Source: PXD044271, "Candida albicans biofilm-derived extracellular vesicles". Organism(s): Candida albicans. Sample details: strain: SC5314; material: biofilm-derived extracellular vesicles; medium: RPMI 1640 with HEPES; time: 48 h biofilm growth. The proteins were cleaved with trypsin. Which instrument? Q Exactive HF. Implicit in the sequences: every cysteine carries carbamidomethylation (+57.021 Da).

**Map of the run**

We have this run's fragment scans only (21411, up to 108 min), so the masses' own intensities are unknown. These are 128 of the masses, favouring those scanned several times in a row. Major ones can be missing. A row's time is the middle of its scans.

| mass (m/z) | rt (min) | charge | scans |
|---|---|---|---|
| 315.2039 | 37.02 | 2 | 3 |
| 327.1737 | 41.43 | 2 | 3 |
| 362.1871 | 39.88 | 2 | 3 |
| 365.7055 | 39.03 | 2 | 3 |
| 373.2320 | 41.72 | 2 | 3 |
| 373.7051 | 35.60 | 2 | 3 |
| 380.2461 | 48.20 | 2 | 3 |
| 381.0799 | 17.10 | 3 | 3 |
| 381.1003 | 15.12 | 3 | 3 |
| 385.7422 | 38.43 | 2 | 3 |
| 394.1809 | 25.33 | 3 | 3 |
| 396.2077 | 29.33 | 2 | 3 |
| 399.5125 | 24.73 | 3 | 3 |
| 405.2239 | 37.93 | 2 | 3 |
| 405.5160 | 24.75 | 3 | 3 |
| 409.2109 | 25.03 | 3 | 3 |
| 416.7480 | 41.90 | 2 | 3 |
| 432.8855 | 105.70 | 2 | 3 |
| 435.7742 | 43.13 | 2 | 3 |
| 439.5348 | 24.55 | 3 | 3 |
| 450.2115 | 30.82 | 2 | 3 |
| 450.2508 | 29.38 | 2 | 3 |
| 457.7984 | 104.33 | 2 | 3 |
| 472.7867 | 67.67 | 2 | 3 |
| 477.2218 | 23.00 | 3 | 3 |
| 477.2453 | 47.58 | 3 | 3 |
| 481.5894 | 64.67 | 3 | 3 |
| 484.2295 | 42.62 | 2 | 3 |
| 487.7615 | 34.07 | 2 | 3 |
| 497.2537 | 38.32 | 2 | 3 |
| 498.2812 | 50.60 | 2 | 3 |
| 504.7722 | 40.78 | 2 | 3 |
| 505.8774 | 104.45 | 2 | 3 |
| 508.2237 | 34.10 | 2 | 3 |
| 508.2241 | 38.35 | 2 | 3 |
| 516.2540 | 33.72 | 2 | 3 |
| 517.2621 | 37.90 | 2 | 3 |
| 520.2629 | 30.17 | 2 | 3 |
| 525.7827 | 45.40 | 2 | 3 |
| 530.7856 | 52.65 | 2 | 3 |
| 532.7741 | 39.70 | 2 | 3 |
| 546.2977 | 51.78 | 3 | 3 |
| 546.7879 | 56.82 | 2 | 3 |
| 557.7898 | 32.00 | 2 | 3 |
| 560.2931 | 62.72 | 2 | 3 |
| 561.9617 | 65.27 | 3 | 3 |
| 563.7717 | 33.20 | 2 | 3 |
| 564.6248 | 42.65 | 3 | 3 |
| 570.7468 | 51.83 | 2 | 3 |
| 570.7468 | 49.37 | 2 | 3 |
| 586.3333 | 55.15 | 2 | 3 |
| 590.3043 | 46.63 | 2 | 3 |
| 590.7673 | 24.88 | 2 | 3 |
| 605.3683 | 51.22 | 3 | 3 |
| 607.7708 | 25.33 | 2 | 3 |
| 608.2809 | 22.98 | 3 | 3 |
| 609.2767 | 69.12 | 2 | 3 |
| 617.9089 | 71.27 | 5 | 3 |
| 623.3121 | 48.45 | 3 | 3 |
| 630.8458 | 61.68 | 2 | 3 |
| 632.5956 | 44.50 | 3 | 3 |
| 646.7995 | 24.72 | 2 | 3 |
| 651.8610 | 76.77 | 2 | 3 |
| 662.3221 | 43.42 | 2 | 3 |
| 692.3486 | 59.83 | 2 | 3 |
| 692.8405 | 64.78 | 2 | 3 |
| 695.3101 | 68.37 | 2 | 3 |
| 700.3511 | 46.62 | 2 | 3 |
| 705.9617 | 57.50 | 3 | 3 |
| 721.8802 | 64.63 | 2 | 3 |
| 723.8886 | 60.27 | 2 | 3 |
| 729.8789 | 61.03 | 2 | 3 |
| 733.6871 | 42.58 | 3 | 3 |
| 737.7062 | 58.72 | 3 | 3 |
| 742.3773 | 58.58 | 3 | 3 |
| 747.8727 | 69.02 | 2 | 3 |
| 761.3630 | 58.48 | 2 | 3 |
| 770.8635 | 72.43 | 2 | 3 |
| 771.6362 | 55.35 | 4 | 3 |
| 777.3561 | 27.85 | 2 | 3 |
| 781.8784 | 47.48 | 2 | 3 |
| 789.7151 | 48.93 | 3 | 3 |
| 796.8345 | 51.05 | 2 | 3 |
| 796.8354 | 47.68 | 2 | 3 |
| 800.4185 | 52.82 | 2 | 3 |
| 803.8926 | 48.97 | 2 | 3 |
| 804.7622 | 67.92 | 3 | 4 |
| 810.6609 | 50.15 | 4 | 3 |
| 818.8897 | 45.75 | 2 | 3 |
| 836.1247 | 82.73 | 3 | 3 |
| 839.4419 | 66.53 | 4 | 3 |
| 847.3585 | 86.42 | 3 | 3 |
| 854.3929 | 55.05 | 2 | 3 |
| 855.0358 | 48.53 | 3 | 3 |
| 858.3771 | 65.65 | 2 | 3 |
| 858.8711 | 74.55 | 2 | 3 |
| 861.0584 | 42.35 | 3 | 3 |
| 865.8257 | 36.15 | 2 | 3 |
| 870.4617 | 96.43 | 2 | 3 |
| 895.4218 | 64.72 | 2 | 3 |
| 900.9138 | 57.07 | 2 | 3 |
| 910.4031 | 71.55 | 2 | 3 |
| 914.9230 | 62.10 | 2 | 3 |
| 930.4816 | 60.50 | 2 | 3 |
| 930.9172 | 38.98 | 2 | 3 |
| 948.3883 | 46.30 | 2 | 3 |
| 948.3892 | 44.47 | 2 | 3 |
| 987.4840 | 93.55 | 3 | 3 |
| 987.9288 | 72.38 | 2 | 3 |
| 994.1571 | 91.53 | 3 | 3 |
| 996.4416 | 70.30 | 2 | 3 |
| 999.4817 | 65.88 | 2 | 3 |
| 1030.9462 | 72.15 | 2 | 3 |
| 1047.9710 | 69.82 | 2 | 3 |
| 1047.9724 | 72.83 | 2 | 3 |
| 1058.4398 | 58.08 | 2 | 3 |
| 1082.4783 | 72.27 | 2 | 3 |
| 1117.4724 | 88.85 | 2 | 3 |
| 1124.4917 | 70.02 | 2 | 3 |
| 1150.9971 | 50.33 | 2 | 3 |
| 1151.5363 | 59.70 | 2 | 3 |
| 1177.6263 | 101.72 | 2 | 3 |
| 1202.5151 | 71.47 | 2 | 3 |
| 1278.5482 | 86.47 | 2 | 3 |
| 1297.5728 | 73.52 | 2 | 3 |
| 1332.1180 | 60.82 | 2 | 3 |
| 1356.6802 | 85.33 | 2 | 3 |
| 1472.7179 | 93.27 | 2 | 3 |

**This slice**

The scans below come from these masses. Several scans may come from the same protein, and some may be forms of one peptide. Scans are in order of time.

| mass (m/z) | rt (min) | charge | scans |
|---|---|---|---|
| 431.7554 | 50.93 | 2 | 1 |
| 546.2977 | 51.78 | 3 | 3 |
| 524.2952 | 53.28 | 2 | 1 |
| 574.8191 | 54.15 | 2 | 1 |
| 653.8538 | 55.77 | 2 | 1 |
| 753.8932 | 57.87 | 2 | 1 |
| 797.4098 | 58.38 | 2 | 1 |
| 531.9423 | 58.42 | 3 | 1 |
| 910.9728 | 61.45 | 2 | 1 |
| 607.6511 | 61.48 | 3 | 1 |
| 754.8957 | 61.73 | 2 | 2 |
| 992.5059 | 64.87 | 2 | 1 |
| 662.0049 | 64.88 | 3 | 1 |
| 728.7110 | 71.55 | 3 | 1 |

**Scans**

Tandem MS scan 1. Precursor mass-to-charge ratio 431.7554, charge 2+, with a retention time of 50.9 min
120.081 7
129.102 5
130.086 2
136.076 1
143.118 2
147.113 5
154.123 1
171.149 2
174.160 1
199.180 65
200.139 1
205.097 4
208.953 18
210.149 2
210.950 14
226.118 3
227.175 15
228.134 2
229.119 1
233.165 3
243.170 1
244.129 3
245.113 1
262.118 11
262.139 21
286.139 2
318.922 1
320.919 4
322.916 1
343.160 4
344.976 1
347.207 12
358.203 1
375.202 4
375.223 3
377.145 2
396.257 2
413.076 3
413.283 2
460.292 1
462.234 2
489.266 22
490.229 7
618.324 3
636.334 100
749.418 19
Ion assignments: 120.081 is Imm-F | 129.102 is y1-H2O | 130.086 is y1-NH3 | 147.113 is y1 | 199.180 is a2 | 205.097 is internal FG | 227.175 is b2 | 228.134 is internal GGI | 229.119 is internal ID | 244.129 is y2-H2O | 245.113 is y2-NH3 | 262.118 is internal FGG | 262.139 is y2 | 286.139 is internal GID | 343.160 is internal GGID | 375.202 is internal IFGG | 375.223 is y3 | 489.266 is y5 | 618.324 is y6-H2O | 636.334 is y6 | 749.418 is y7
Match: IIFGGIDK
Estimated probability: 0.99
Next best: none
From: Secreted aspartic protease 5 (SAP5, P43094) (or a close relative)

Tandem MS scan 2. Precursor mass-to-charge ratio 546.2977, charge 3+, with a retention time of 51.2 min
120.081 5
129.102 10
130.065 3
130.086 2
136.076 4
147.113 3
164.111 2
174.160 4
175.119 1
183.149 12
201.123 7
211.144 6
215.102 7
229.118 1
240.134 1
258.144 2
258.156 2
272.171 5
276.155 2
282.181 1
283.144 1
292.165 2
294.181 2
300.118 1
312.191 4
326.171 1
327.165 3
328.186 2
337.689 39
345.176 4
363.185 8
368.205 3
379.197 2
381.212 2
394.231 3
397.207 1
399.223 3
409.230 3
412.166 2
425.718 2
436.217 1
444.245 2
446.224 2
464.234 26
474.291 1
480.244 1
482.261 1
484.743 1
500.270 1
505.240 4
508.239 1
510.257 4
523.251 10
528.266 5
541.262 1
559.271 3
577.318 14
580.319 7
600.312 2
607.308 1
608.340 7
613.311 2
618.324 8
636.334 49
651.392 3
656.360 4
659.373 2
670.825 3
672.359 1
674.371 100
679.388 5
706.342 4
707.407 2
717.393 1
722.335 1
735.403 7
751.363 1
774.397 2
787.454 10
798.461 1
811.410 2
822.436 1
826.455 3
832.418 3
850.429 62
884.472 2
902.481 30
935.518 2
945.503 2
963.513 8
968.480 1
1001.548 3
Ion assignments: 129.102 is y1-H2O | 130.086 is y1-NH3 | 136.076 is Imm-Y | 147.113 is y1 | 183.149 is internal LP-CO | 201.123 is internal SL | 211.144 is internal LP | 215.102 is internal VD | 229.118 is internal DL | 258.144 is y2-H2O | 276.155 is y2 | 292.165 is b2 | 294.181 is internal PIT-H2O | 312.191 is internal PIT | 326.171 is internal DLP | 328.186 is internal LVD | 337.689 is y6^2+ | 345.176 is y3-H2O | 363.185 is y3 | 368.205 is b7^2+ | 379.197 is b3 | 394.231 is y7^2+ | 399.223 is internal PITS | 425.718 is b8^2+ | 436.217 is b4 | 446.224 is y4-H2O | 464.234 is y4 | 482.261 is b9^2+ | 505.240 is b5-H2O | 523.251 is b5 | 528.266 is internal PITSE | 577.318 is y5 | 608.340 is a6 | 618.324 is b6-H2O | 636.334 is b6 | 656.360 is y6-H2O | 672.359 is b13-H2O^2+ | 674.371 is y6 | 707.407 is a7 | 717.393 is b7-H2O | 735.403 is b7 | 787.454 is y7 | 822.436 is a8 | 832.418 is b8-H2O | 850.429 is b8 | 884.472 is y8-H2O | 902.481 is y8 | 935.518 is a9 | 945.503 is b9-H2O | 963.513 is b9 | 1001.548 is y9
Match: KYSGSLVDLPITSEK
Estimated probability: 0.99
Next best: none
From: Secreted aspartic protease 5 (SAP5, P43094)

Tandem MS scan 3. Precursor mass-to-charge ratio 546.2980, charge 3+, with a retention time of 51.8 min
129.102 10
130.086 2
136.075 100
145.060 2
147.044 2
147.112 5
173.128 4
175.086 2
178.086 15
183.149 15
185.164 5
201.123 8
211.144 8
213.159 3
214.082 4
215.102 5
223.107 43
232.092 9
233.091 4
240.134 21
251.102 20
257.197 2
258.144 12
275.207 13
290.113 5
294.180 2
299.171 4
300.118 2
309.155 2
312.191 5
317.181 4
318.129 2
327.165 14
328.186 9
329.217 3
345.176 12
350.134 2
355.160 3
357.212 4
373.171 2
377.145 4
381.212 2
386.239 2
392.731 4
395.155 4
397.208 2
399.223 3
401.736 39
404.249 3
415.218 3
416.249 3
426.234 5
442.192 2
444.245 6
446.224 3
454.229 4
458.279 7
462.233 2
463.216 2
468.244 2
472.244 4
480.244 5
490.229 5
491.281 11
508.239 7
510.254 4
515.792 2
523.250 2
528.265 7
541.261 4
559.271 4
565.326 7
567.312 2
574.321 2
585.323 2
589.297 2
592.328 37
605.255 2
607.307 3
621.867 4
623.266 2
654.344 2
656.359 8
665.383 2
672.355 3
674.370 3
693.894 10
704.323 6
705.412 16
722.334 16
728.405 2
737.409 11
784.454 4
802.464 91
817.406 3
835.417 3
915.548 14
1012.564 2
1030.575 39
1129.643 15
Ion assignments: 129.102 is y1-H2O | 130.086 is y1-NH3 | 136.075 is Imm-Y | 145.060 is internal SG | 147.112 is y1 | 173.128 is internal SL-CO | 183.149 is internal LP-CO | 185.164 is internal LV-CO | 201.123 is internal SL | 211.144 is internal LP | 213.159 is internal LV | 214.082 is internal SGS-H2O | 215.102 is internal VD | 223.107 is a2 | 232.092 is internal SGS | 233.091 is b2-H2O | 240.134 is internal EK-H2O | 251.102 is b2 | 257.197 is y2-H2O | 258.144 is internal EK | 275.207 is y2 | 290.113 is b3-H2O | 294.180 is internal PIT-H2O | 300.118 is internal TSE-H2O | 312.191 is internal PIT | 318.129 is internal TSE | 327.165 is internal SEK-H2O | 328.186 is internal LVD | 345.176 is internal SEK | 357.212 is internal GSLV | 377.145 is b4-H2O | 386.239 is y3-H2O | 392.731 is y7-H2O^2+ | 395.155 is b4 | 399.223 is internal PITS | 401.736 is y7^2+ | 404.249 is y3 | 415.218 is internal SLVD | 446.224 is internal TSEK | 458.279 is y8^2+ | 480.244 is a5 | 490.229 is b5-H2O | 491.281 is y4 | 508.239 is b5 | 515.792 is y9^2+ | 528.265 is internal PITSE | 565.326 is y10^2+ | 574.321 is y5-H2O | 589.297 is b6-H2O | 592.328 is y5 | 607.307 is b6 | 621.867 is y11^2+ | 656.359 is internal PITSEK | 665.383 is y12^2+ | 693.894 is y13^2+ | 704.323 is b7-H2O | 705.412 is y6 | 722.334 is b7 | 728.405 is y14-H2O^2+ | 737.409 is y14^2+ | 784.454 is y7-H2O | 802.464 is y7 | 817.406 is b8-H2O | 835.417 is b8 | 915.548 is y8 | 1012.564 is y9-H2O | 1030.575 is y9 | 1129.643 is y10
Match: YSGSLVDLPITSEKK
Estimated probability: 0.99
Next best: none
From: Secreted aspartic protease 5 (SAP5, P43094)

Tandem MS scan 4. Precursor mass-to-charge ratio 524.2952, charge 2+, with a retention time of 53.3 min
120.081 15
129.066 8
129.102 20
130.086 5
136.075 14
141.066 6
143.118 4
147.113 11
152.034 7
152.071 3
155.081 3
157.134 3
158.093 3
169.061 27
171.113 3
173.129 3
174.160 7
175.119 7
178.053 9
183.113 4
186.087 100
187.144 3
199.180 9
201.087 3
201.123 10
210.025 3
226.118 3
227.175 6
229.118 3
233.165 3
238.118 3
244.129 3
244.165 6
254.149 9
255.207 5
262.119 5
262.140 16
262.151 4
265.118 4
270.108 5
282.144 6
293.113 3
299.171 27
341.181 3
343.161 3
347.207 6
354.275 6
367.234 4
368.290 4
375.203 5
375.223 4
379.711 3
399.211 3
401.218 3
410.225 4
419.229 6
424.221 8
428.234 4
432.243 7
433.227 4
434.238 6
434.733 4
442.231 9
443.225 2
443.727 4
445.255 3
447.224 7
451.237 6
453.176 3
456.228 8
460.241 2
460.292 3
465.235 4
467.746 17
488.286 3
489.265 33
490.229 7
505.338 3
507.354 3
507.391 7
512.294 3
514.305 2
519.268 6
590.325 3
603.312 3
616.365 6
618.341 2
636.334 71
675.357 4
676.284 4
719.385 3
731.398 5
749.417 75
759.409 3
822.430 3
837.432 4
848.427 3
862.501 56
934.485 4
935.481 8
Compared with scan 1, the neutral mass is about 185.08 Da heavier. The peaks in common include scan 1's y1, y2, y3, y5, y6 and y7.
Ion assignments: 120.081 is Imm-F | 129.102 is y1-H2O | 130.086 is y1-NH3 | 143.118 is internal GI-CO | 147.113 is y1 | 158.093 is a2 | 169.061 is b2-NH3 | 171.113 is internal GI | 186.087 is b2 | 199.180 is internal II-CO | 201.123 is internal ID-CO | 227.175 is internal II | 229.118 is internal ID | 244.129 is y2-H2O | 262.119 is internal FGG | 262.140 is y2 | 282.144 is b3-NH3 | 299.171 is b3 | 343.161 is internal GGID | 375.203 is internal IFGG | 375.223 is y3 | 432.243 is y4 | 489.265 is y5 | 636.334 is y6 | 749.417 is y7 | 862.501 is y8
Match: GQIIFGGIDK
Estimated probability: 0.99
Next best: none
From: Secreted aspartic protease 5 (SAP5, P43094) (or a close relative)

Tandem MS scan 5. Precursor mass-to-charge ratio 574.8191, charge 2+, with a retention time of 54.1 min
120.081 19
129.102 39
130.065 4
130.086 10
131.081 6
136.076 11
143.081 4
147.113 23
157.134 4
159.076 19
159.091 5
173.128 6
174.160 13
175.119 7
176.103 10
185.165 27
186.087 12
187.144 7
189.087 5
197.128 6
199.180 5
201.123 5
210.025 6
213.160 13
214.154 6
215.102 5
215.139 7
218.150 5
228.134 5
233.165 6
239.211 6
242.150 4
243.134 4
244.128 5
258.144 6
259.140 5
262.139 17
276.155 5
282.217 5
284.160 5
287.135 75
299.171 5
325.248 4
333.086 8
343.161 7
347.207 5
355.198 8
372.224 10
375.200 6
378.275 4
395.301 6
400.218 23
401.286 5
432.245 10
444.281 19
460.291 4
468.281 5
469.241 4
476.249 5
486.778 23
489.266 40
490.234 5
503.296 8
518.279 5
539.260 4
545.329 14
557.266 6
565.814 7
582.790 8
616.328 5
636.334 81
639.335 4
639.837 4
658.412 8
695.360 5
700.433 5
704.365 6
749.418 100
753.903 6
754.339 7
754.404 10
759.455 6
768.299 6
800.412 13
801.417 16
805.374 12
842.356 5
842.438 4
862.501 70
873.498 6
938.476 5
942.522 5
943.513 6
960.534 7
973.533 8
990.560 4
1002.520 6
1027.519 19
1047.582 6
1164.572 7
Relative to scan 4, the neutral mass is about 101.05 Da heavier. The peaks in common include that scan's y1, y2, y4, y5, y6, y7 and y8. Moved by the same mass: that scan's b2 to 287.135 (b3 here), b3 to 400.218 (b4 here).
Ion assignments: 120.081 is Imm-F | 129.102 is y1-H2O | 130.086 is y1-NH3 | 131.081 is a2 | 147.113 is y1 | 159.076 is b2 | 186.087 is internal GQ | 214.154 is internal QI-CO | 228.134 is internal GGI | 242.150 is internal QI | 244.128 is y2-H2O | 259.140 is a3 | 262.139 is y2 | 287.135 is b3 | 299.171 is internal GQI | 343.161 is internal GGID | 372.224 is a4 | 375.200 is internal IFGG | 400.218 is b4 | 432.245 is y4 | 486.778 is y9-H2O^2+ | 489.266 is y5 | 565.814 is precursor-H2O^2+ | 636.334 is y6 | 749.418 is y7 | 862.501 is y8 | 973.533 is y9-NH3 | 990.560 is y9 | 1002.520 is b10 | 1047.582 is y10
Match: TGQIIFGGIDK
Estimated probability: 0.99
Next best: none
From: Secreted aspartic protease 5 (SAP5, P43094)

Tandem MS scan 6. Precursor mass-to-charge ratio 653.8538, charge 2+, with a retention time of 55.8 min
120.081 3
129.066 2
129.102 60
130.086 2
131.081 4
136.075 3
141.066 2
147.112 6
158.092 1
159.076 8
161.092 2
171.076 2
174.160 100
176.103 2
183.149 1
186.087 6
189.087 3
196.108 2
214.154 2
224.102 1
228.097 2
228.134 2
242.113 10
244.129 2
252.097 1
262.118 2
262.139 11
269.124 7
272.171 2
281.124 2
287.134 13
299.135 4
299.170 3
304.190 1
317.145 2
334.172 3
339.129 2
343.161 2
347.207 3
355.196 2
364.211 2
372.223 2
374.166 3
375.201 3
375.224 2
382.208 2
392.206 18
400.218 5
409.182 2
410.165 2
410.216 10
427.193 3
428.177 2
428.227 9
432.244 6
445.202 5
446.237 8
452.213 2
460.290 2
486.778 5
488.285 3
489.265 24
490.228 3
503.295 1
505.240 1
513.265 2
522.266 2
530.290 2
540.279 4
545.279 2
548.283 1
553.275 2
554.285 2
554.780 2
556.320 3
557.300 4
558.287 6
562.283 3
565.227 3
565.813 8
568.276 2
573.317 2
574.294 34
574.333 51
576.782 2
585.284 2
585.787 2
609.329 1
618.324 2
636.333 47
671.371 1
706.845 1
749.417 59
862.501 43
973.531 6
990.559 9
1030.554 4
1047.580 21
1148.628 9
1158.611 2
Compared with scan 5, this peptide measures about 158.07 Da heavier. The peaks in common include that scan's y2, y4, y5, y6, y7, y8, y9 and y10. Shifted by that mass: scan 5's b2 to 317.145 (b4 here), b3 to 445.202 (b5 here), b4 to 558.287 (b6 here).
Ion assignments: 120.081 is Imm-F | 129.102 is y1-H2O | 130.086 is y1-NH3 | 131.081 is a2 | 141.066 is b2-H2O | 147.112 is y1 | 158.092 is internal GQ-CO | 159.076 is b2 | 161.092 is internal ST-CO | 171.076 is internal ST-H2O | 186.087 is internal GQ | 189.087 is internal ST | 228.134 is internal GGI | 242.113 is b3-H2O | 244.129 is y2-H2O | 262.118 is internal FGG | 262.139 is y2 | 269.124 is internal TGQ-H2O | 287.134 is internal TGQ | 299.135 is b4-H2O | 299.170 is internal GQI | 317.145 is b4 | 343.161 is internal GGID | 374.166 is internal STGQ | 375.201 is internal IFGG | 375.224 is y3 | 400.218 is internal TGQI | 427.193 is b5-H2O | 428.177 is b5-NH3 | 432.244 is y4 | 445.202 is b5 | 486.778 is y9-H2O^2+ | 489.265 is y5 | 530.290 is a6 | 540.279 is b6-H2O | 558.287 is b6 | 565.813 is y11-H2O^2+ | 609.329 is y12-H2O^2+ | 636.333 is y6 | 671.371 is b7 | 749.417 is y7 | 862.501 is y8 | 973.531 is y9-NH3 | 990.559 is y9 | 1030.554 is y10-NH3 | 1047.580 is y10 | 1148.628 is y11
Match: ASTGQIIFGGIDK
Estimated probability: 0.99
Next best: none
From: Secreted aspartic protease 5 (SAP5, P43094)

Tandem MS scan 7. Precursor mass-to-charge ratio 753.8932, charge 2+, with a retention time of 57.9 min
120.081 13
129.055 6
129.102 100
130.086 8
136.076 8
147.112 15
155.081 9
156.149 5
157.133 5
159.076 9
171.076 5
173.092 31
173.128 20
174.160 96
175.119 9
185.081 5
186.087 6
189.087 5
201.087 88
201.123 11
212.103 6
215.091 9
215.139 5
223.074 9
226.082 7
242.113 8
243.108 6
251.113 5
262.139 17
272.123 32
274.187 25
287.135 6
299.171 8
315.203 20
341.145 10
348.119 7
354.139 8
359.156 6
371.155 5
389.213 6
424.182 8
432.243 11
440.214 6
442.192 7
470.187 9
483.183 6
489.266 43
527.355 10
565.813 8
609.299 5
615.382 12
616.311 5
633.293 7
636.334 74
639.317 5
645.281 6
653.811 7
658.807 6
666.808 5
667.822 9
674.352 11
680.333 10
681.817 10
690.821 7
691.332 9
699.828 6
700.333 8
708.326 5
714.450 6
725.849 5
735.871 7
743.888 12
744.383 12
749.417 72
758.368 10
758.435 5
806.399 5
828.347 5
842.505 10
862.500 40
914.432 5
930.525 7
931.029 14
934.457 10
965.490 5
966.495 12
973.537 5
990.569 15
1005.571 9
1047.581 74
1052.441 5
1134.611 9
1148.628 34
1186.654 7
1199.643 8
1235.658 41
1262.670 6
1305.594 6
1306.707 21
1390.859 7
Against scan 6, this peptide measures about 200.08 Da heavier. Shared peaks include scan 6's y2, y4, y5, y6, y7, y8, y10 and y11. Moved by the same mass: scan 6's b2 to 359.156 (b4 here), b5 to 645.281 (b7 here), b6 to 758.368 (b8 here).
Ion assignments: 120.081 is Imm-F | 129.102 is y1-H2O | 130.086 is y1-NH3 | 147.112 is y1 | 159.076 is internal AS | 171.076 is internal ST-H2O | 173.092 is a2 | 186.087 is internal GQ | 189.087 is internal ST | 201.087 is b2 | 262.139 is y2 | 272.123 is b3 | 287.135 is internal TGQ | 299.171 is internal GQI | 341.145 is b4-H2O | 359.156 is b4 | 432.243 is y4 | 442.192 is b5-H2O | 489.266 is y5 | 565.813 is y11-H2O^2+ | 636.334 is y6 | 645.281 is b7 | 749.417 is y7 | 758.368 is b8 | 862.500 is y8 | 973.537 is y9-NH3 | 1047.581 is y10 | 1148.628 is y11 | 1235.658 is y12 | 1306.707 is y13
Match: AEASTGQIIFGGIDK
Estimated probability: 0.99
Next best: none
From: Secreted aspartic protease 5 (SAP5, P43094)

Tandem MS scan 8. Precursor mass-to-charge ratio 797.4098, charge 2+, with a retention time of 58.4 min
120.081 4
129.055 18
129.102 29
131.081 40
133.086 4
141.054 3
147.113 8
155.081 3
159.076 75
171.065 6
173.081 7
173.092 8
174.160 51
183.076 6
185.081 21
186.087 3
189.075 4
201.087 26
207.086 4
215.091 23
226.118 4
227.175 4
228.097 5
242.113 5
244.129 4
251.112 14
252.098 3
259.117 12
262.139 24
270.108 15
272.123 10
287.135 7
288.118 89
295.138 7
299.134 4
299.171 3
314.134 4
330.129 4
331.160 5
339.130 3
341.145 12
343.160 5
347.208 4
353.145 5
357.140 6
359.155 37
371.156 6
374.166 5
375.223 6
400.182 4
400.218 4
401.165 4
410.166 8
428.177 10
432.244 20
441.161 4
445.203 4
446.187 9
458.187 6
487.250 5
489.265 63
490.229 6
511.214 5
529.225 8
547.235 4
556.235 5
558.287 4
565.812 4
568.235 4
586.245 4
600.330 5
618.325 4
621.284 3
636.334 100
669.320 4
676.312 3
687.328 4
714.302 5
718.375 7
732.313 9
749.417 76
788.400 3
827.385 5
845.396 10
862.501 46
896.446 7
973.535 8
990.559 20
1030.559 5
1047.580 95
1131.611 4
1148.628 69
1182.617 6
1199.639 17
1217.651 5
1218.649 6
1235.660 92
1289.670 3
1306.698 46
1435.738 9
Relative to scan 7, the neutral mass is about 87.03 Da heavier. Shared peaks include that scan's y5, y6, y7, y8, y10, y11, y12 and y13. Shifted by that mass: that scan's b2 to 288.118 (b3 here), b3 to 359.155 (b4 here), b4 to 446.187 (b5 here), b7 to 732.313 (b8 here), b8 to 845.396 (b9 here).
Ion assignments: 120.081 is Imm-F | 129.102 is y1-H2O | 131.081 is a2 | 147.113 is y1 | 159.076 is b2 | 173.092 is internal AE-CO | 183.076 is internal AE-H2O | 186.087 is internal GQ | 201.087 is internal AE | 227.175 is internal II | 244.129 is y2-H2O | 262.139 is y2 | 270.108 is b3-H2O | 272.123 is internal AEA | 287.135 is internal TGQ | 288.118 is b3 | 299.171 is internal GQI | 331.160 is a4 | 341.145 is b4-H2O | 343.160 is internal GGID | 359.155 is b4 | 374.166 is internal STGQ | 375.223 is y3 | 400.218 is internal TGQI | 428.177 is b5-H2O | 432.244 is y4 | 446.187 is b5 | 489.265 is y5 | 529.225 is b6-H2O | 547.235 is b6 | 565.812 is y11-H2O^2+ | 586.245 is b7-H2O | 636.334 is y6 | 714.302 is b8-H2O | 718.375 is y14^2+ | 732.313 is b8 | 749.417 is y7 | 788.400 is precursor-H2O^2+ | 827.385 is b9-H2O | 845.396 is b9 | 862.501 is y8 | 973.535 is y9-NH3 | 990.559 is y9 | 1030.559 is y10-NH3 | 1047.580 is y10 | 1131.611 is y11-NH3 | 1148.628 is y11 | 1217.651 is y12-H2O | 1218.649 is y12-H2O iso1 | 1235.660 is y12 | 1289.670 is y13-NH3 | 1306.698 is y13 | 1435.738 is y14
Match: SAEASTGQIIFGGIDK
Estimated probability: 0.99
Next best: none
From: Secreted aspartic protease 5 (SAP5, P43094)

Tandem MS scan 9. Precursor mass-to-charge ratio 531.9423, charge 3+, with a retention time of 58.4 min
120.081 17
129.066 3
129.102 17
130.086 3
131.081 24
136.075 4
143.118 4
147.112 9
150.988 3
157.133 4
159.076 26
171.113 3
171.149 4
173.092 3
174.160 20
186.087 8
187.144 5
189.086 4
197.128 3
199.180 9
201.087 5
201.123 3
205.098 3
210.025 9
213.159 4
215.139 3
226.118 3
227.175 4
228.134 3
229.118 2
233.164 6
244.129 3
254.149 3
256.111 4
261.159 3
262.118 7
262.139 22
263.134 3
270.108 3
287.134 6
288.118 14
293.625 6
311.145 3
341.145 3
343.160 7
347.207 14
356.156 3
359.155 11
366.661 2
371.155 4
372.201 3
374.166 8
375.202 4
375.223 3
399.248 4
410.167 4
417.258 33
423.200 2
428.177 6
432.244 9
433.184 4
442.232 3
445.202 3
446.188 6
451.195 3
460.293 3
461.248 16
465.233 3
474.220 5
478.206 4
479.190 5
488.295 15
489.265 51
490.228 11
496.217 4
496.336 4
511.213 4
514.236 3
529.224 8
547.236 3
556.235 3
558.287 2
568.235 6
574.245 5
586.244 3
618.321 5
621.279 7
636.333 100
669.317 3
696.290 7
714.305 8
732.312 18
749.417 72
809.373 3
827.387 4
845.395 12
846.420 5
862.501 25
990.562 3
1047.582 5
The same neutral mass as scan 8, at another charge and at about the same time. Recurring here: that scan's y3, y4, y5, y6, y7, y8, y9 and y10.
Ion assignments: 120.081 is Imm-F | 129.102 is y1-H2O | 130.086 is y1-NH3 | 131.081 is a2 | 143.118 is internal GI-CO | 147.112 is y1 | 159.076 is b2 | 171.113 is internal GI | 173.092 is internal AE-CO | 186.087 is internal GQ | 189.086 is internal ST | 199.180 is internal II-CO | 201.087 is internal AE | 201.123 is internal ID-CO | 205.098 is internal FG | 227.175 is internal II | 228.134 is internal GGI | 229.118 is internal ID | 233.164 is internal IF-CO | 244.129 is y2-H2O | 261.159 is internal IF | 262.118 is internal FGG | 262.139 is y2 | 270.108 is b3-H2O | 287.134 is internal TGQ | 288.118 is b3 | 341.145 is b4-H2O | 343.160 is internal GGID | 359.155 is b4 | 374.166 is internal STGQ | 375.202 is internal IFGG | 375.223 is y3 | 428.177 is b5-H2O | 432.244 is y4 | 446.188 is b5 | 489.265 is y5 | 529.224 is b6-H2O | 547.236 is b6 | 586.244 is b7-H2O | 618.321 is y6-H2O | 636.333 is y6 | 714.305 is b8-H2O | 732.312 is b8 | 749.417 is y7 | 827.387 is b9-H2O | 845.395 is b9 | 862.501 is y8 | 990.562 is y9 | 1047.582 is y10
Match: SAEASTGQIIFGGIDK
Estimated probability: 0.99
Next best: none
From: Secreted aspartic protease 5 (SAP5, P43094)

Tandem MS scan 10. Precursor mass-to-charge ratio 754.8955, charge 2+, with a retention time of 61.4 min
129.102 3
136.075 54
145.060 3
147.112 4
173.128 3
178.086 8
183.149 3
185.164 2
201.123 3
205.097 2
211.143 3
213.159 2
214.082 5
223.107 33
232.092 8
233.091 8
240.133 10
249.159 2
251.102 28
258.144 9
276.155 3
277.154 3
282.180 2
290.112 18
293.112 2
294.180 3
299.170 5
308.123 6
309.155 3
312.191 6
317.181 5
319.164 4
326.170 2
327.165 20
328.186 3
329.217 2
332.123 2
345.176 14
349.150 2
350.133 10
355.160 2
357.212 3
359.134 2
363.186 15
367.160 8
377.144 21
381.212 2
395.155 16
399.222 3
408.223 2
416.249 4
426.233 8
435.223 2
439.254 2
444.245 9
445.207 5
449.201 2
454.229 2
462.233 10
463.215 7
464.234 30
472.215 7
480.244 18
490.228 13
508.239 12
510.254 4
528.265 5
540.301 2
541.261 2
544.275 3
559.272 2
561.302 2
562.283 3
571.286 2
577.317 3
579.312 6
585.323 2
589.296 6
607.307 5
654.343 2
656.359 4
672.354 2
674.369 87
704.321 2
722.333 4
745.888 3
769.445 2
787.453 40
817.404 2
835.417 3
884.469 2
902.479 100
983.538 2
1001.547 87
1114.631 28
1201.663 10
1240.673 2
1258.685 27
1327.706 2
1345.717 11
Relative to scan 2, the neutral mass is about 128.09 Da lighter. Shared peaks include scan 2's y2, y3, y4, y5, y6, y7, y8 and y9. Moved by the same mass: that scan's b3 to 251.102 (b2 here), b4 to 308.123 (b3 here), b5 to 395.155 (b4 here), b6 to 508.239 (b5 here), b7 to 607.307 (b6 here).
Ion assignments: 129.102 is y1-H2O | 136.075 is Imm-Y | 145.060 is internal SG | 147.112 is y1 | 173.128 is internal SL-CO | 183.149 is internal LP-CO | 185.164 is internal LV-CO | 201.123 is internal SL | 211.143 is internal LP | 213.159 is internal LV | 214.082 is internal SGS-H2O | 223.107 is a2 | 232.092 is internal SGS | 233.091 is b2-H2O | 251.102 is b2 | 258.144 is y2-H2O | 276.155 is y2 | 290.112 is b3-H2O | 294.180 is internal PIT-H2O | 308.123 is b3 | 312.191 is internal PIT | 326.170 is internal DLP | 328.186 is internal LVD | 345.176 is y3-H2O | 357.212 is internal GSLV | 363.186 is y3 | 367.160 is a4 | 377.144 is b4-H2O | 395.155 is b4 | 399.222 is internal PITS | 439.254 is internal DLPI | 464.234 is y4 | 480.244 is a5 | 490.228 is b5-H2O | 508.239 is b5 | 528.265 is internal PITSE | 577.317 is y5 | 579.312 is a6 | 589.296 is b6-H2O | 607.307 is b6 | 656.359 is y6-H2O | 674.369 is y6 | 704.321 is b7-H2O | 722.333 is b7 | 745.888 is precursor-H2O^2+ | 769.445 is y7-H2O | 787.453 is y7 | 817.404 is b8-H2O | 835.417 is b8 | 884.469 is y8-H2O | 902.479 is y8 | 983.538 is y9-H2O | 1001.547 is y9 | 1114.631 is y10 | 1201.663 is y11 | 1240.673 is y12-H2O | 1258.685 is y12 | 1327.706 is y13-H2O | 1345.717 is y13
Match: YSGSLVDLPITSEK
Estimated probability: 0.99
Next best: none
From: Secreted aspartic protease 5 (SAP5, P43094)

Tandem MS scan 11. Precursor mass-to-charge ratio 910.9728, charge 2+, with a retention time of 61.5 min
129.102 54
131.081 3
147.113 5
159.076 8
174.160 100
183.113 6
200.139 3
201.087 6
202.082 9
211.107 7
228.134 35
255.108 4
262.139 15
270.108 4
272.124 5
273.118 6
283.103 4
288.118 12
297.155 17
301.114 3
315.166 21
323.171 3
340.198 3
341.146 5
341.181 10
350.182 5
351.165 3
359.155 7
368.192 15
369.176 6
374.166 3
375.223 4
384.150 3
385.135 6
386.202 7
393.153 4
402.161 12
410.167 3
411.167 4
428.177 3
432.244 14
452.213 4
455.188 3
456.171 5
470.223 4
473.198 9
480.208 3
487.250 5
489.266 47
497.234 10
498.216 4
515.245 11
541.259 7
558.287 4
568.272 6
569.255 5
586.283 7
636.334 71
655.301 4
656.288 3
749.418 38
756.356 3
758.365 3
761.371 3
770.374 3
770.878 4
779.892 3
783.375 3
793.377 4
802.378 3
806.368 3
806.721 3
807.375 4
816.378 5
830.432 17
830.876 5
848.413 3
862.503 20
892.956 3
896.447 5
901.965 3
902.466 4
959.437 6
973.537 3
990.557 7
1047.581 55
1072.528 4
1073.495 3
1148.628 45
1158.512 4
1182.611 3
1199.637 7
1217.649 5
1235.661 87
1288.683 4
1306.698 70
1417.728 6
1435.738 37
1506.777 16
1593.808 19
Relative to scan 9, this peptide measures about 227.13 Da heavier. Recurring here: that scan's y3, y4, y5, y6, y7, y8, y9 and y10. Moved by the same mass: scan 9's b2 to 386.202 (b4 here), b3 to 515.245 (b5 here), b4 to 586.283 (b6 here), b8 to 959.437 (b10 here), b9 to 1072.528 (b11 here).
Ion assignments: 129.102 is y1-H2O | 131.081 is internal SA-CO | 147.113 is y1 | 159.076 is internal SA | 200.139 is a2 | 201.087 is internal AE | 202.082 is internal NS | 211.107 is b2-NH3 | 228.134 is b2 | 255.108 is internal NSA-H2O | 262.139 is y2 | 270.108 is internal SAE-H2O | 272.124 is internal AEA | 273.118 is internal NSA | 288.118 is internal SAE | 297.155 is b3-H2O | 315.166 is b3 | 359.155 is internal SAEA | 368.192 is b4-H2O | 369.176 is b4-NH3 | 374.166 is internal STGQ | 375.223 is y3 | 386.202 is b4 | 402.161 is internal NSAE | 432.244 is y4 | 487.250 is a5 | 489.266 is y5 | 497.234 is b5-H2O | 498.216 is b5-NH3 | 515.245 is b5 | 558.287 is a6 | 568.272 is b6-H2O | 569.255 is b6-NH3 | 586.283 is b6 | 636.334 is y6 | 655.301 is b7-H2O | 656.288 is b7-NH3 | 749.418 is y7 | 756.356 is b8-H2O | 862.503 is y8 | 901.965 is precursor-H2O^2+ | 902.466 is precursor-NH3^2+ | 959.437 is b10 | 973.537 is y9-NH3 | 990.557 is y9 | 1047.581 is y10 | 1072.528 is b11 | 1148.628 is y11 | 1217.649 is y12-H2O | 1235.661 is y12 | 1288.683 is y13-H2O | 1306.698 is y13 | 1417.728 is y14-H2O | 1435.738 is y14 | 1506.777 is y15 | 1593.808 is y16
Match: LNSAEASTGQIIFGGIDK
Estimated probability: 0.99
Next best: none
From: Secreted aspartic protease 5 (SAP5, P43094)

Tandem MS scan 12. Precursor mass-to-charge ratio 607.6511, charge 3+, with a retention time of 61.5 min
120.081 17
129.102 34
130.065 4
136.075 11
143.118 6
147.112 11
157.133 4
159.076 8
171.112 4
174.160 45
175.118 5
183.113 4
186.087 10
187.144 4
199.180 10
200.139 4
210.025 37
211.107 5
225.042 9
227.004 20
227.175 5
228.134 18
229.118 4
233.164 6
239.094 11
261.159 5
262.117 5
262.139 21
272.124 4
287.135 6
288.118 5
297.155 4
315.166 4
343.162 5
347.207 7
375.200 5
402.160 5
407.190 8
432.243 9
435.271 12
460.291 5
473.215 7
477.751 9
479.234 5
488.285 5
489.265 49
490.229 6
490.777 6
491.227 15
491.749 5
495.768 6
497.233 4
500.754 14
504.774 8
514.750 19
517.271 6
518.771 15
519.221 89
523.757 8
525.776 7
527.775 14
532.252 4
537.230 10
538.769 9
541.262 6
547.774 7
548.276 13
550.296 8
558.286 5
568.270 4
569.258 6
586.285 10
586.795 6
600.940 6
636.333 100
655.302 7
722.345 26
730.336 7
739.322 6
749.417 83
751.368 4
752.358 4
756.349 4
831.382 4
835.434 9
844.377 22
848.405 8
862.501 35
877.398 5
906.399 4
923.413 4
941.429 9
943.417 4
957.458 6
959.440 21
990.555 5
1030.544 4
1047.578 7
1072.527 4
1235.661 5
Same neutral mass as scan 11, at another charge and at about the same time. Shared peaks include scan 11's y4, y5, y6, y7, y8, y9, y10 and y12.
Ion assignments: 120.081 is Imm-F | 129.102 is y1-H2O | 147.112 is y1 | 200.139 is a2 | 211.107 is b2-NH3 | 228.134 is b2 | 262.117 is internal FGG | 262.139 is y2 | 272.124 is internal AEA | 287.135 is internal TGQ | 288.118 is internal SAE | 297.155 is b3-H2O | 315.166 is b3 | 343.162 is internal GGID | 375.200 is internal IFGG | 402.160 is internal NSAE | 432.243 is y4 | 489.265 is y5 | 497.233 is b5-H2O | 558.286 is a6 | 568.270 is b6-H2O | 569.258 is b6-NH3 | 586.285 is b6 | 636.333 is y6 | 655.302 is b7-H2O | 749.417 is y7 | 756.349 is b8-H2O | 831.382 is b9 | 862.501 is y8 | 941.429 is b10-H2O | 959.440 is b10 | 990.555 is y9 | 1047.578 is y10 | 1072.527 is b11 | 1235.661 is y12
Match: LNSAEASTGQIIFGGIDK
Estimated probability: 0.99
Next best: none
From: Secreted aspartic protease 5 (SAP5, P43094)

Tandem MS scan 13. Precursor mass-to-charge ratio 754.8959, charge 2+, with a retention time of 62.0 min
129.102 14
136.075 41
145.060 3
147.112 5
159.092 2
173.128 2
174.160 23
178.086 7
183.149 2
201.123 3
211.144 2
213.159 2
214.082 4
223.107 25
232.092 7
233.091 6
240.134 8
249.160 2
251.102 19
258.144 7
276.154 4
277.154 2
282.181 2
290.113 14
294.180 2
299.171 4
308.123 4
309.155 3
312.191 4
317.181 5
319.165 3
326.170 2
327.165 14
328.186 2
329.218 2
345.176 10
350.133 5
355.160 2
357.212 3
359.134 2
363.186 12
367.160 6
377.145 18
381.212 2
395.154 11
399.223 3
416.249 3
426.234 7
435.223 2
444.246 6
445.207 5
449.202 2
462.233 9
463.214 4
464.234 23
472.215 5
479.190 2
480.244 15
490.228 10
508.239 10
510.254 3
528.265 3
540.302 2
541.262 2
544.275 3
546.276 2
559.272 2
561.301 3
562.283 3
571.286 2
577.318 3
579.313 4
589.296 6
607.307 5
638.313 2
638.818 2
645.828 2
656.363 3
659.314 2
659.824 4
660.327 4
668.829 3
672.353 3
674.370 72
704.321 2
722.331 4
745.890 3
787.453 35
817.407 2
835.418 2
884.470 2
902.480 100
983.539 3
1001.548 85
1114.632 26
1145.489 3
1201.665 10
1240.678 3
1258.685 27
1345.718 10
Same precursor as scan 10. Recurring here: scan 10's y6, y7, y8, y9, y10, y11, y12 and y13.
Ion assignments: 129.102 is y1-H2O | 136.075 is Imm-Y | 145.060 is internal SG | 147.112 is y1 | 173.128 is internal SL-CO | 183.149 is internal LP-CO | 201.123 is internal SL | 211.144 is internal LP | 213.159 is internal LV | 214.082 is internal SGS-H2O | 223.107 is a2 | 232.092 is internal SGS | 233.091 is b2-H2O | 251.102 is b2 | 258.144 is y2-H2O | 276.154 is y2 | 290.113 is b3-H2O | 294.180 is internal PIT-H2O | 308.123 is b3 | 312.191 is internal PIT | 326.170 is internal DLP | 328.186 is internal LVD | 345.176 is y3-H2O | 357.212 is internal GSLV | 363.186 is y3 | 367.160 is a4 | 377.145 is b4-H2O | 395.154 is b4 | 399.223 is internal PITS | 464.234 is y4 | 480.244 is a5 | 490.228 is b5-H2O | 508.239 is b5 | 528.265 is internal PITSE | 577.318 is y5 | 579.313 is a6 | 589.296 is b6-H2O | 607.307 is b6 | 656.363 is y6-H2O | 674.370 is y6 | 704.321 is b7-H2O | 722.331 is b7 | 745.890 is precursor-H2O^2+ | 787.453 is y7 | 817.407 is b8-H2O | 835.418 is b8 | 884.470 is y8-H2O | 902.480 is y8 | 983.539 is y9-H2O | 1001.548 is y9 | 1114.632 is y10 | 1201.665 is y11 | 1240.678 is y12-H2O | 1258.685 is y12 | 1345.718 is y13
Match: YSGSLVDLPITSEK
Estimated probability: 0.99
Next best: none
From: Secreted aspartic protease 5 (SAP5, P43094)

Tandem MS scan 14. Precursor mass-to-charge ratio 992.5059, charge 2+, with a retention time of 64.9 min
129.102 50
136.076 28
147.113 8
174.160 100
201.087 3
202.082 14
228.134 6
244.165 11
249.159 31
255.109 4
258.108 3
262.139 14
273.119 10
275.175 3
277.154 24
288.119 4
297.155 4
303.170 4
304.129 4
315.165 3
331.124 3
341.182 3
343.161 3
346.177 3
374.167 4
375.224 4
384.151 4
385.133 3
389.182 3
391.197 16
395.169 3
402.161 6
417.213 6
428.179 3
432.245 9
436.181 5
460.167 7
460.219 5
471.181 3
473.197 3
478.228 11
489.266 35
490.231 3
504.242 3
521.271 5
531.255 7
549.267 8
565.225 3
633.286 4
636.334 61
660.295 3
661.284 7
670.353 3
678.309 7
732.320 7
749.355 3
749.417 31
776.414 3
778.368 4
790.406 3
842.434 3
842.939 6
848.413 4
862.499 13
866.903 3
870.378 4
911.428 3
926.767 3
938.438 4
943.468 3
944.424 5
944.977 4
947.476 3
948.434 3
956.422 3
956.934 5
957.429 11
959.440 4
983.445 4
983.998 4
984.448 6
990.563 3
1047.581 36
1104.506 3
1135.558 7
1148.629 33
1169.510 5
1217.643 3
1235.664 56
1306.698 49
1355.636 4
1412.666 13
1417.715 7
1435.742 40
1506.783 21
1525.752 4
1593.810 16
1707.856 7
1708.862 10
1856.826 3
Against scan 12, the neutral mass is about 163.07 Da heavier. Recurring here: scan 12's y4, y5, y6, y7, y8, y9, y10 and y12. Moved by the same mass: scan 12's b2 to 391.197 (b3 here), b3 to 478.228 (b4 here).
Ion assignments: 129.102 is y1-H2O | 136.076 is Imm-Y | 147.113 is y1 | 201.087 is internal AE | 202.082 is internal NS | 228.134 is internal LN | 249.159 is a2 | 255.109 is internal NSA-H2O | 262.139 is y2 | 273.119 is internal NSA | 277.154 is b2 | 288.119 is internal SAE | 297.155 is internal LNS-H2O | 315.165 is internal LNS | 343.161 is internal GGID | 374.167 is b3-NH3 | 375.224 is y3 | 391.197 is b3 | 402.161 is internal NSAE | 432.245 is y4 | 460.219 is b4-H2O | 478.228 is b4 | 489.266 is y5 | 521.271 is a5 | 531.255 is b5-H2O | 549.267 is b5 | 636.334 is y6 | 660.295 is b6-H2O | 661.284 is b6-NH3 | 678.309 is b6 | 732.320 is b7-NH3 | 749.417 is y7 | 862.499 is y8 | 983.998 is precursor-NH3^2+ | 990.563 is y9 | 1047.581 is y10 | 1148.629 is y11 | 1217.643 is y12-H2O | 1235.664 is y12 | 1306.698 is y13 | 1435.742 is y14 | 1506.783 is y15 | 1593.810 is y16 | 1707.856 is y17 | 1708.862 is y17 iso1
Match: YLNSAEASTGQIIFGGIDK
Estimated probability: 0.99
Next best: none
From: Secreted aspartic protease 5 (SAP5, P43094)

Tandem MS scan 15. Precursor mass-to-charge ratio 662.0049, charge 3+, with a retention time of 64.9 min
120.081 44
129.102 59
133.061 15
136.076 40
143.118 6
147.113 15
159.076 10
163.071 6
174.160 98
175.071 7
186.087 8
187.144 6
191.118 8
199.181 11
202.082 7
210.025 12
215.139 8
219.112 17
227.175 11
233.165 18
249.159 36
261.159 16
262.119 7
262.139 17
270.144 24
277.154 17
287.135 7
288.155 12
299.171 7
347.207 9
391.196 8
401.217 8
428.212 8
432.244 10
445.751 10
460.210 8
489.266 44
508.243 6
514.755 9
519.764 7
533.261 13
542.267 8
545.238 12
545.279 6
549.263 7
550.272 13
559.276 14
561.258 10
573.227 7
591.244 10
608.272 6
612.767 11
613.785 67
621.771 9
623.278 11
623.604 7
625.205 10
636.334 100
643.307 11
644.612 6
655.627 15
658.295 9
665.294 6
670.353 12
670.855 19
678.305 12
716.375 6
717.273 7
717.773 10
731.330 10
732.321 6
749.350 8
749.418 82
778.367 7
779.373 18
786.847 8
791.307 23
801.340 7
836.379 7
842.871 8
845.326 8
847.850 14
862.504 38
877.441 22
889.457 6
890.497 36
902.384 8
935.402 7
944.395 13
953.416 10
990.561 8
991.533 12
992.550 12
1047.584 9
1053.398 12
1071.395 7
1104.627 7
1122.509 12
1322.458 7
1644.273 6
Same neutral mass as scan 14, in a different charge state and at about the same time. Recurring here: that scan's y2, y4, y5, y6, y7, y8, y9 and y10.
Ion assignments: 120.081 is Imm-F | 129.102 is y1-H2O | 136.076 is Imm-Y | 147.113 is y1 | 249.159 is a2 | 262.119 is internal FGG | 262.139 is y2 | 277.154 is b2 | 287.135 is internal TGQ | 299.171 is internal GQI | 391.196 is b3 | 432.244 is y4 | 489.266 is y5 | 549.263 is b5 | 636.334 is y6 | 678.305 is b6 | 731.330 is b7-H2O | 732.321 is b7-NH3 | 749.350 is b7 | 749.418 is y7 | 836.379 is b8 | 862.504 is y8 | 990.561 is y9 | 1047.584 is y10 | 1122.509 is b11
Match: YLNSAEASTGQIIFGGIDK
Estimated probability: 0.99
Next best: none
From: Secreted aspartic protease 5 (SAP5, P43094)

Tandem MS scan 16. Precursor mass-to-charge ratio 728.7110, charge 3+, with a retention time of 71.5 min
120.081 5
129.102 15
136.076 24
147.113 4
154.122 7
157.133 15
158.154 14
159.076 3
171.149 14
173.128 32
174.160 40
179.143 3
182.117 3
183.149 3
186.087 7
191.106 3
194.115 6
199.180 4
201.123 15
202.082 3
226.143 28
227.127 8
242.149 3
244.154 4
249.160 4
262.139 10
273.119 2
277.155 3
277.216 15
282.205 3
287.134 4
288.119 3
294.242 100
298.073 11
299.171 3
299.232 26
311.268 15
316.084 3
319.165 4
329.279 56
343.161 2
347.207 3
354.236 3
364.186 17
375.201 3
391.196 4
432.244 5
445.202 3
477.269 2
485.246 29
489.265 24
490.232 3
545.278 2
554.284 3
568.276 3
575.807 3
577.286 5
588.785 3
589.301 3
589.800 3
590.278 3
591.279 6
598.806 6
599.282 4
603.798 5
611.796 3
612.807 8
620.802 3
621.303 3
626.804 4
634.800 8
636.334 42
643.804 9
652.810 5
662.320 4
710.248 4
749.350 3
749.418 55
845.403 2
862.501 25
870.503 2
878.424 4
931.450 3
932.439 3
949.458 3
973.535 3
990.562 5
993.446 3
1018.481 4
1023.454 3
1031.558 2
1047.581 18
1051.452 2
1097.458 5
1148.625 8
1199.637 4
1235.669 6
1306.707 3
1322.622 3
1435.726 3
Relative to scan 14, this peptide measures about 200.11 Da heavier. The peaks in common include scan 14's y6, y7, y8, y9, y10, y11, y12 and y13. Moved by the same mass: that scan's b2 to 477.269 (b4 here), b6 to 878.424 (b8 here).
Ion assignments: 120.081 is Imm-F | 129.102 is y1-H2O | 136.076 is Imm-Y | 147.113 is y1 | 173.128 is a2 | 201.123 is b2 | 262.139 is y2 | 273.119 is internal NSA | 287.134 is internal TGQ | 288.119 is internal SAE | 299.171 is internal GQI | 343.161 is internal GGID | 364.186 is b3 | 375.201 is internal IFGG | 391.196 is internal YLN | 432.244 is y4 | 477.269 is b4 | 489.265 is y5 | 636.334 is y6 | 749.418 is y7 | 862.501 is y8 | 878.424 is b8 | 931.450 is b9-H2O | 932.439 is b9-NH3 | 949.458 is b9 | 973.535 is y9-NH3 | 990.562 is y9 | 1018.481 is b10-H2O | 1047.581 is y10 | 1148.625 is y11 | 1235.669 is y12 | 1306.707 is y13 | 1322.622 is b13
Match: SLYLNSAEASTGQIIFGGIDK
Estimated probability: 0.99
Next best: none
From: Secreted aspartic protease 5 (SAP5, P43094)

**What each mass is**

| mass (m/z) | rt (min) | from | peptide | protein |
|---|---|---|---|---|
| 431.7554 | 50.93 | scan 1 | IIFGGIDK | SAP5 (or a close relative) |
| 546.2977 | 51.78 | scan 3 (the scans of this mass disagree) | YSGSLVDLPITSEKK | SAP5 |
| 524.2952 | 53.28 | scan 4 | GQIIFGGIDK | SAP5 (or a close relative) |
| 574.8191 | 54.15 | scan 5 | TGQIIFGGIDK | SAP5 |
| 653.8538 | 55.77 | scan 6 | ASTGQIIFGGIDK | SAP5 |
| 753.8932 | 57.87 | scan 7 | AEASTGQIIFGGIDK | SAP5 |
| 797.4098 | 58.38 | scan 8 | SAEASTGQIIFGGIDK | SAP5 |
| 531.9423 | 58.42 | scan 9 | SAEASTGQIIFGGIDK | SAP5 |
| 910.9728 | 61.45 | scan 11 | LNSAEASTGQIIFGGIDK | SAP5 |
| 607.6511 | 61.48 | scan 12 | LNSAEASTGQIIFGGIDK | SAP5 |
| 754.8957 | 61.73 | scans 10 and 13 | YSGSLVDLPITSEK | SAP5 |
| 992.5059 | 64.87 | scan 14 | YLNSAEASTGQIIFGGIDK | SAP5 |
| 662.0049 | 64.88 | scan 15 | YLNSAEASTGQIIFGGIDK | SAP5 |
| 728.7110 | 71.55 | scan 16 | SLYLNSAEASTGQIIFGGIDK | SAP5 |

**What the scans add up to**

- Scans 1, 2, 3, 4, 5, 6, 7, 8, 9, 10, 11, 12, 13, 14, 15 and 16: 12 peptides of Secreted aspartic protease 5 (SAP5, P43094). These scans cover residues 233-253 and 255-270 of its 418 residues. 2 of the peptides could also come from a close relative.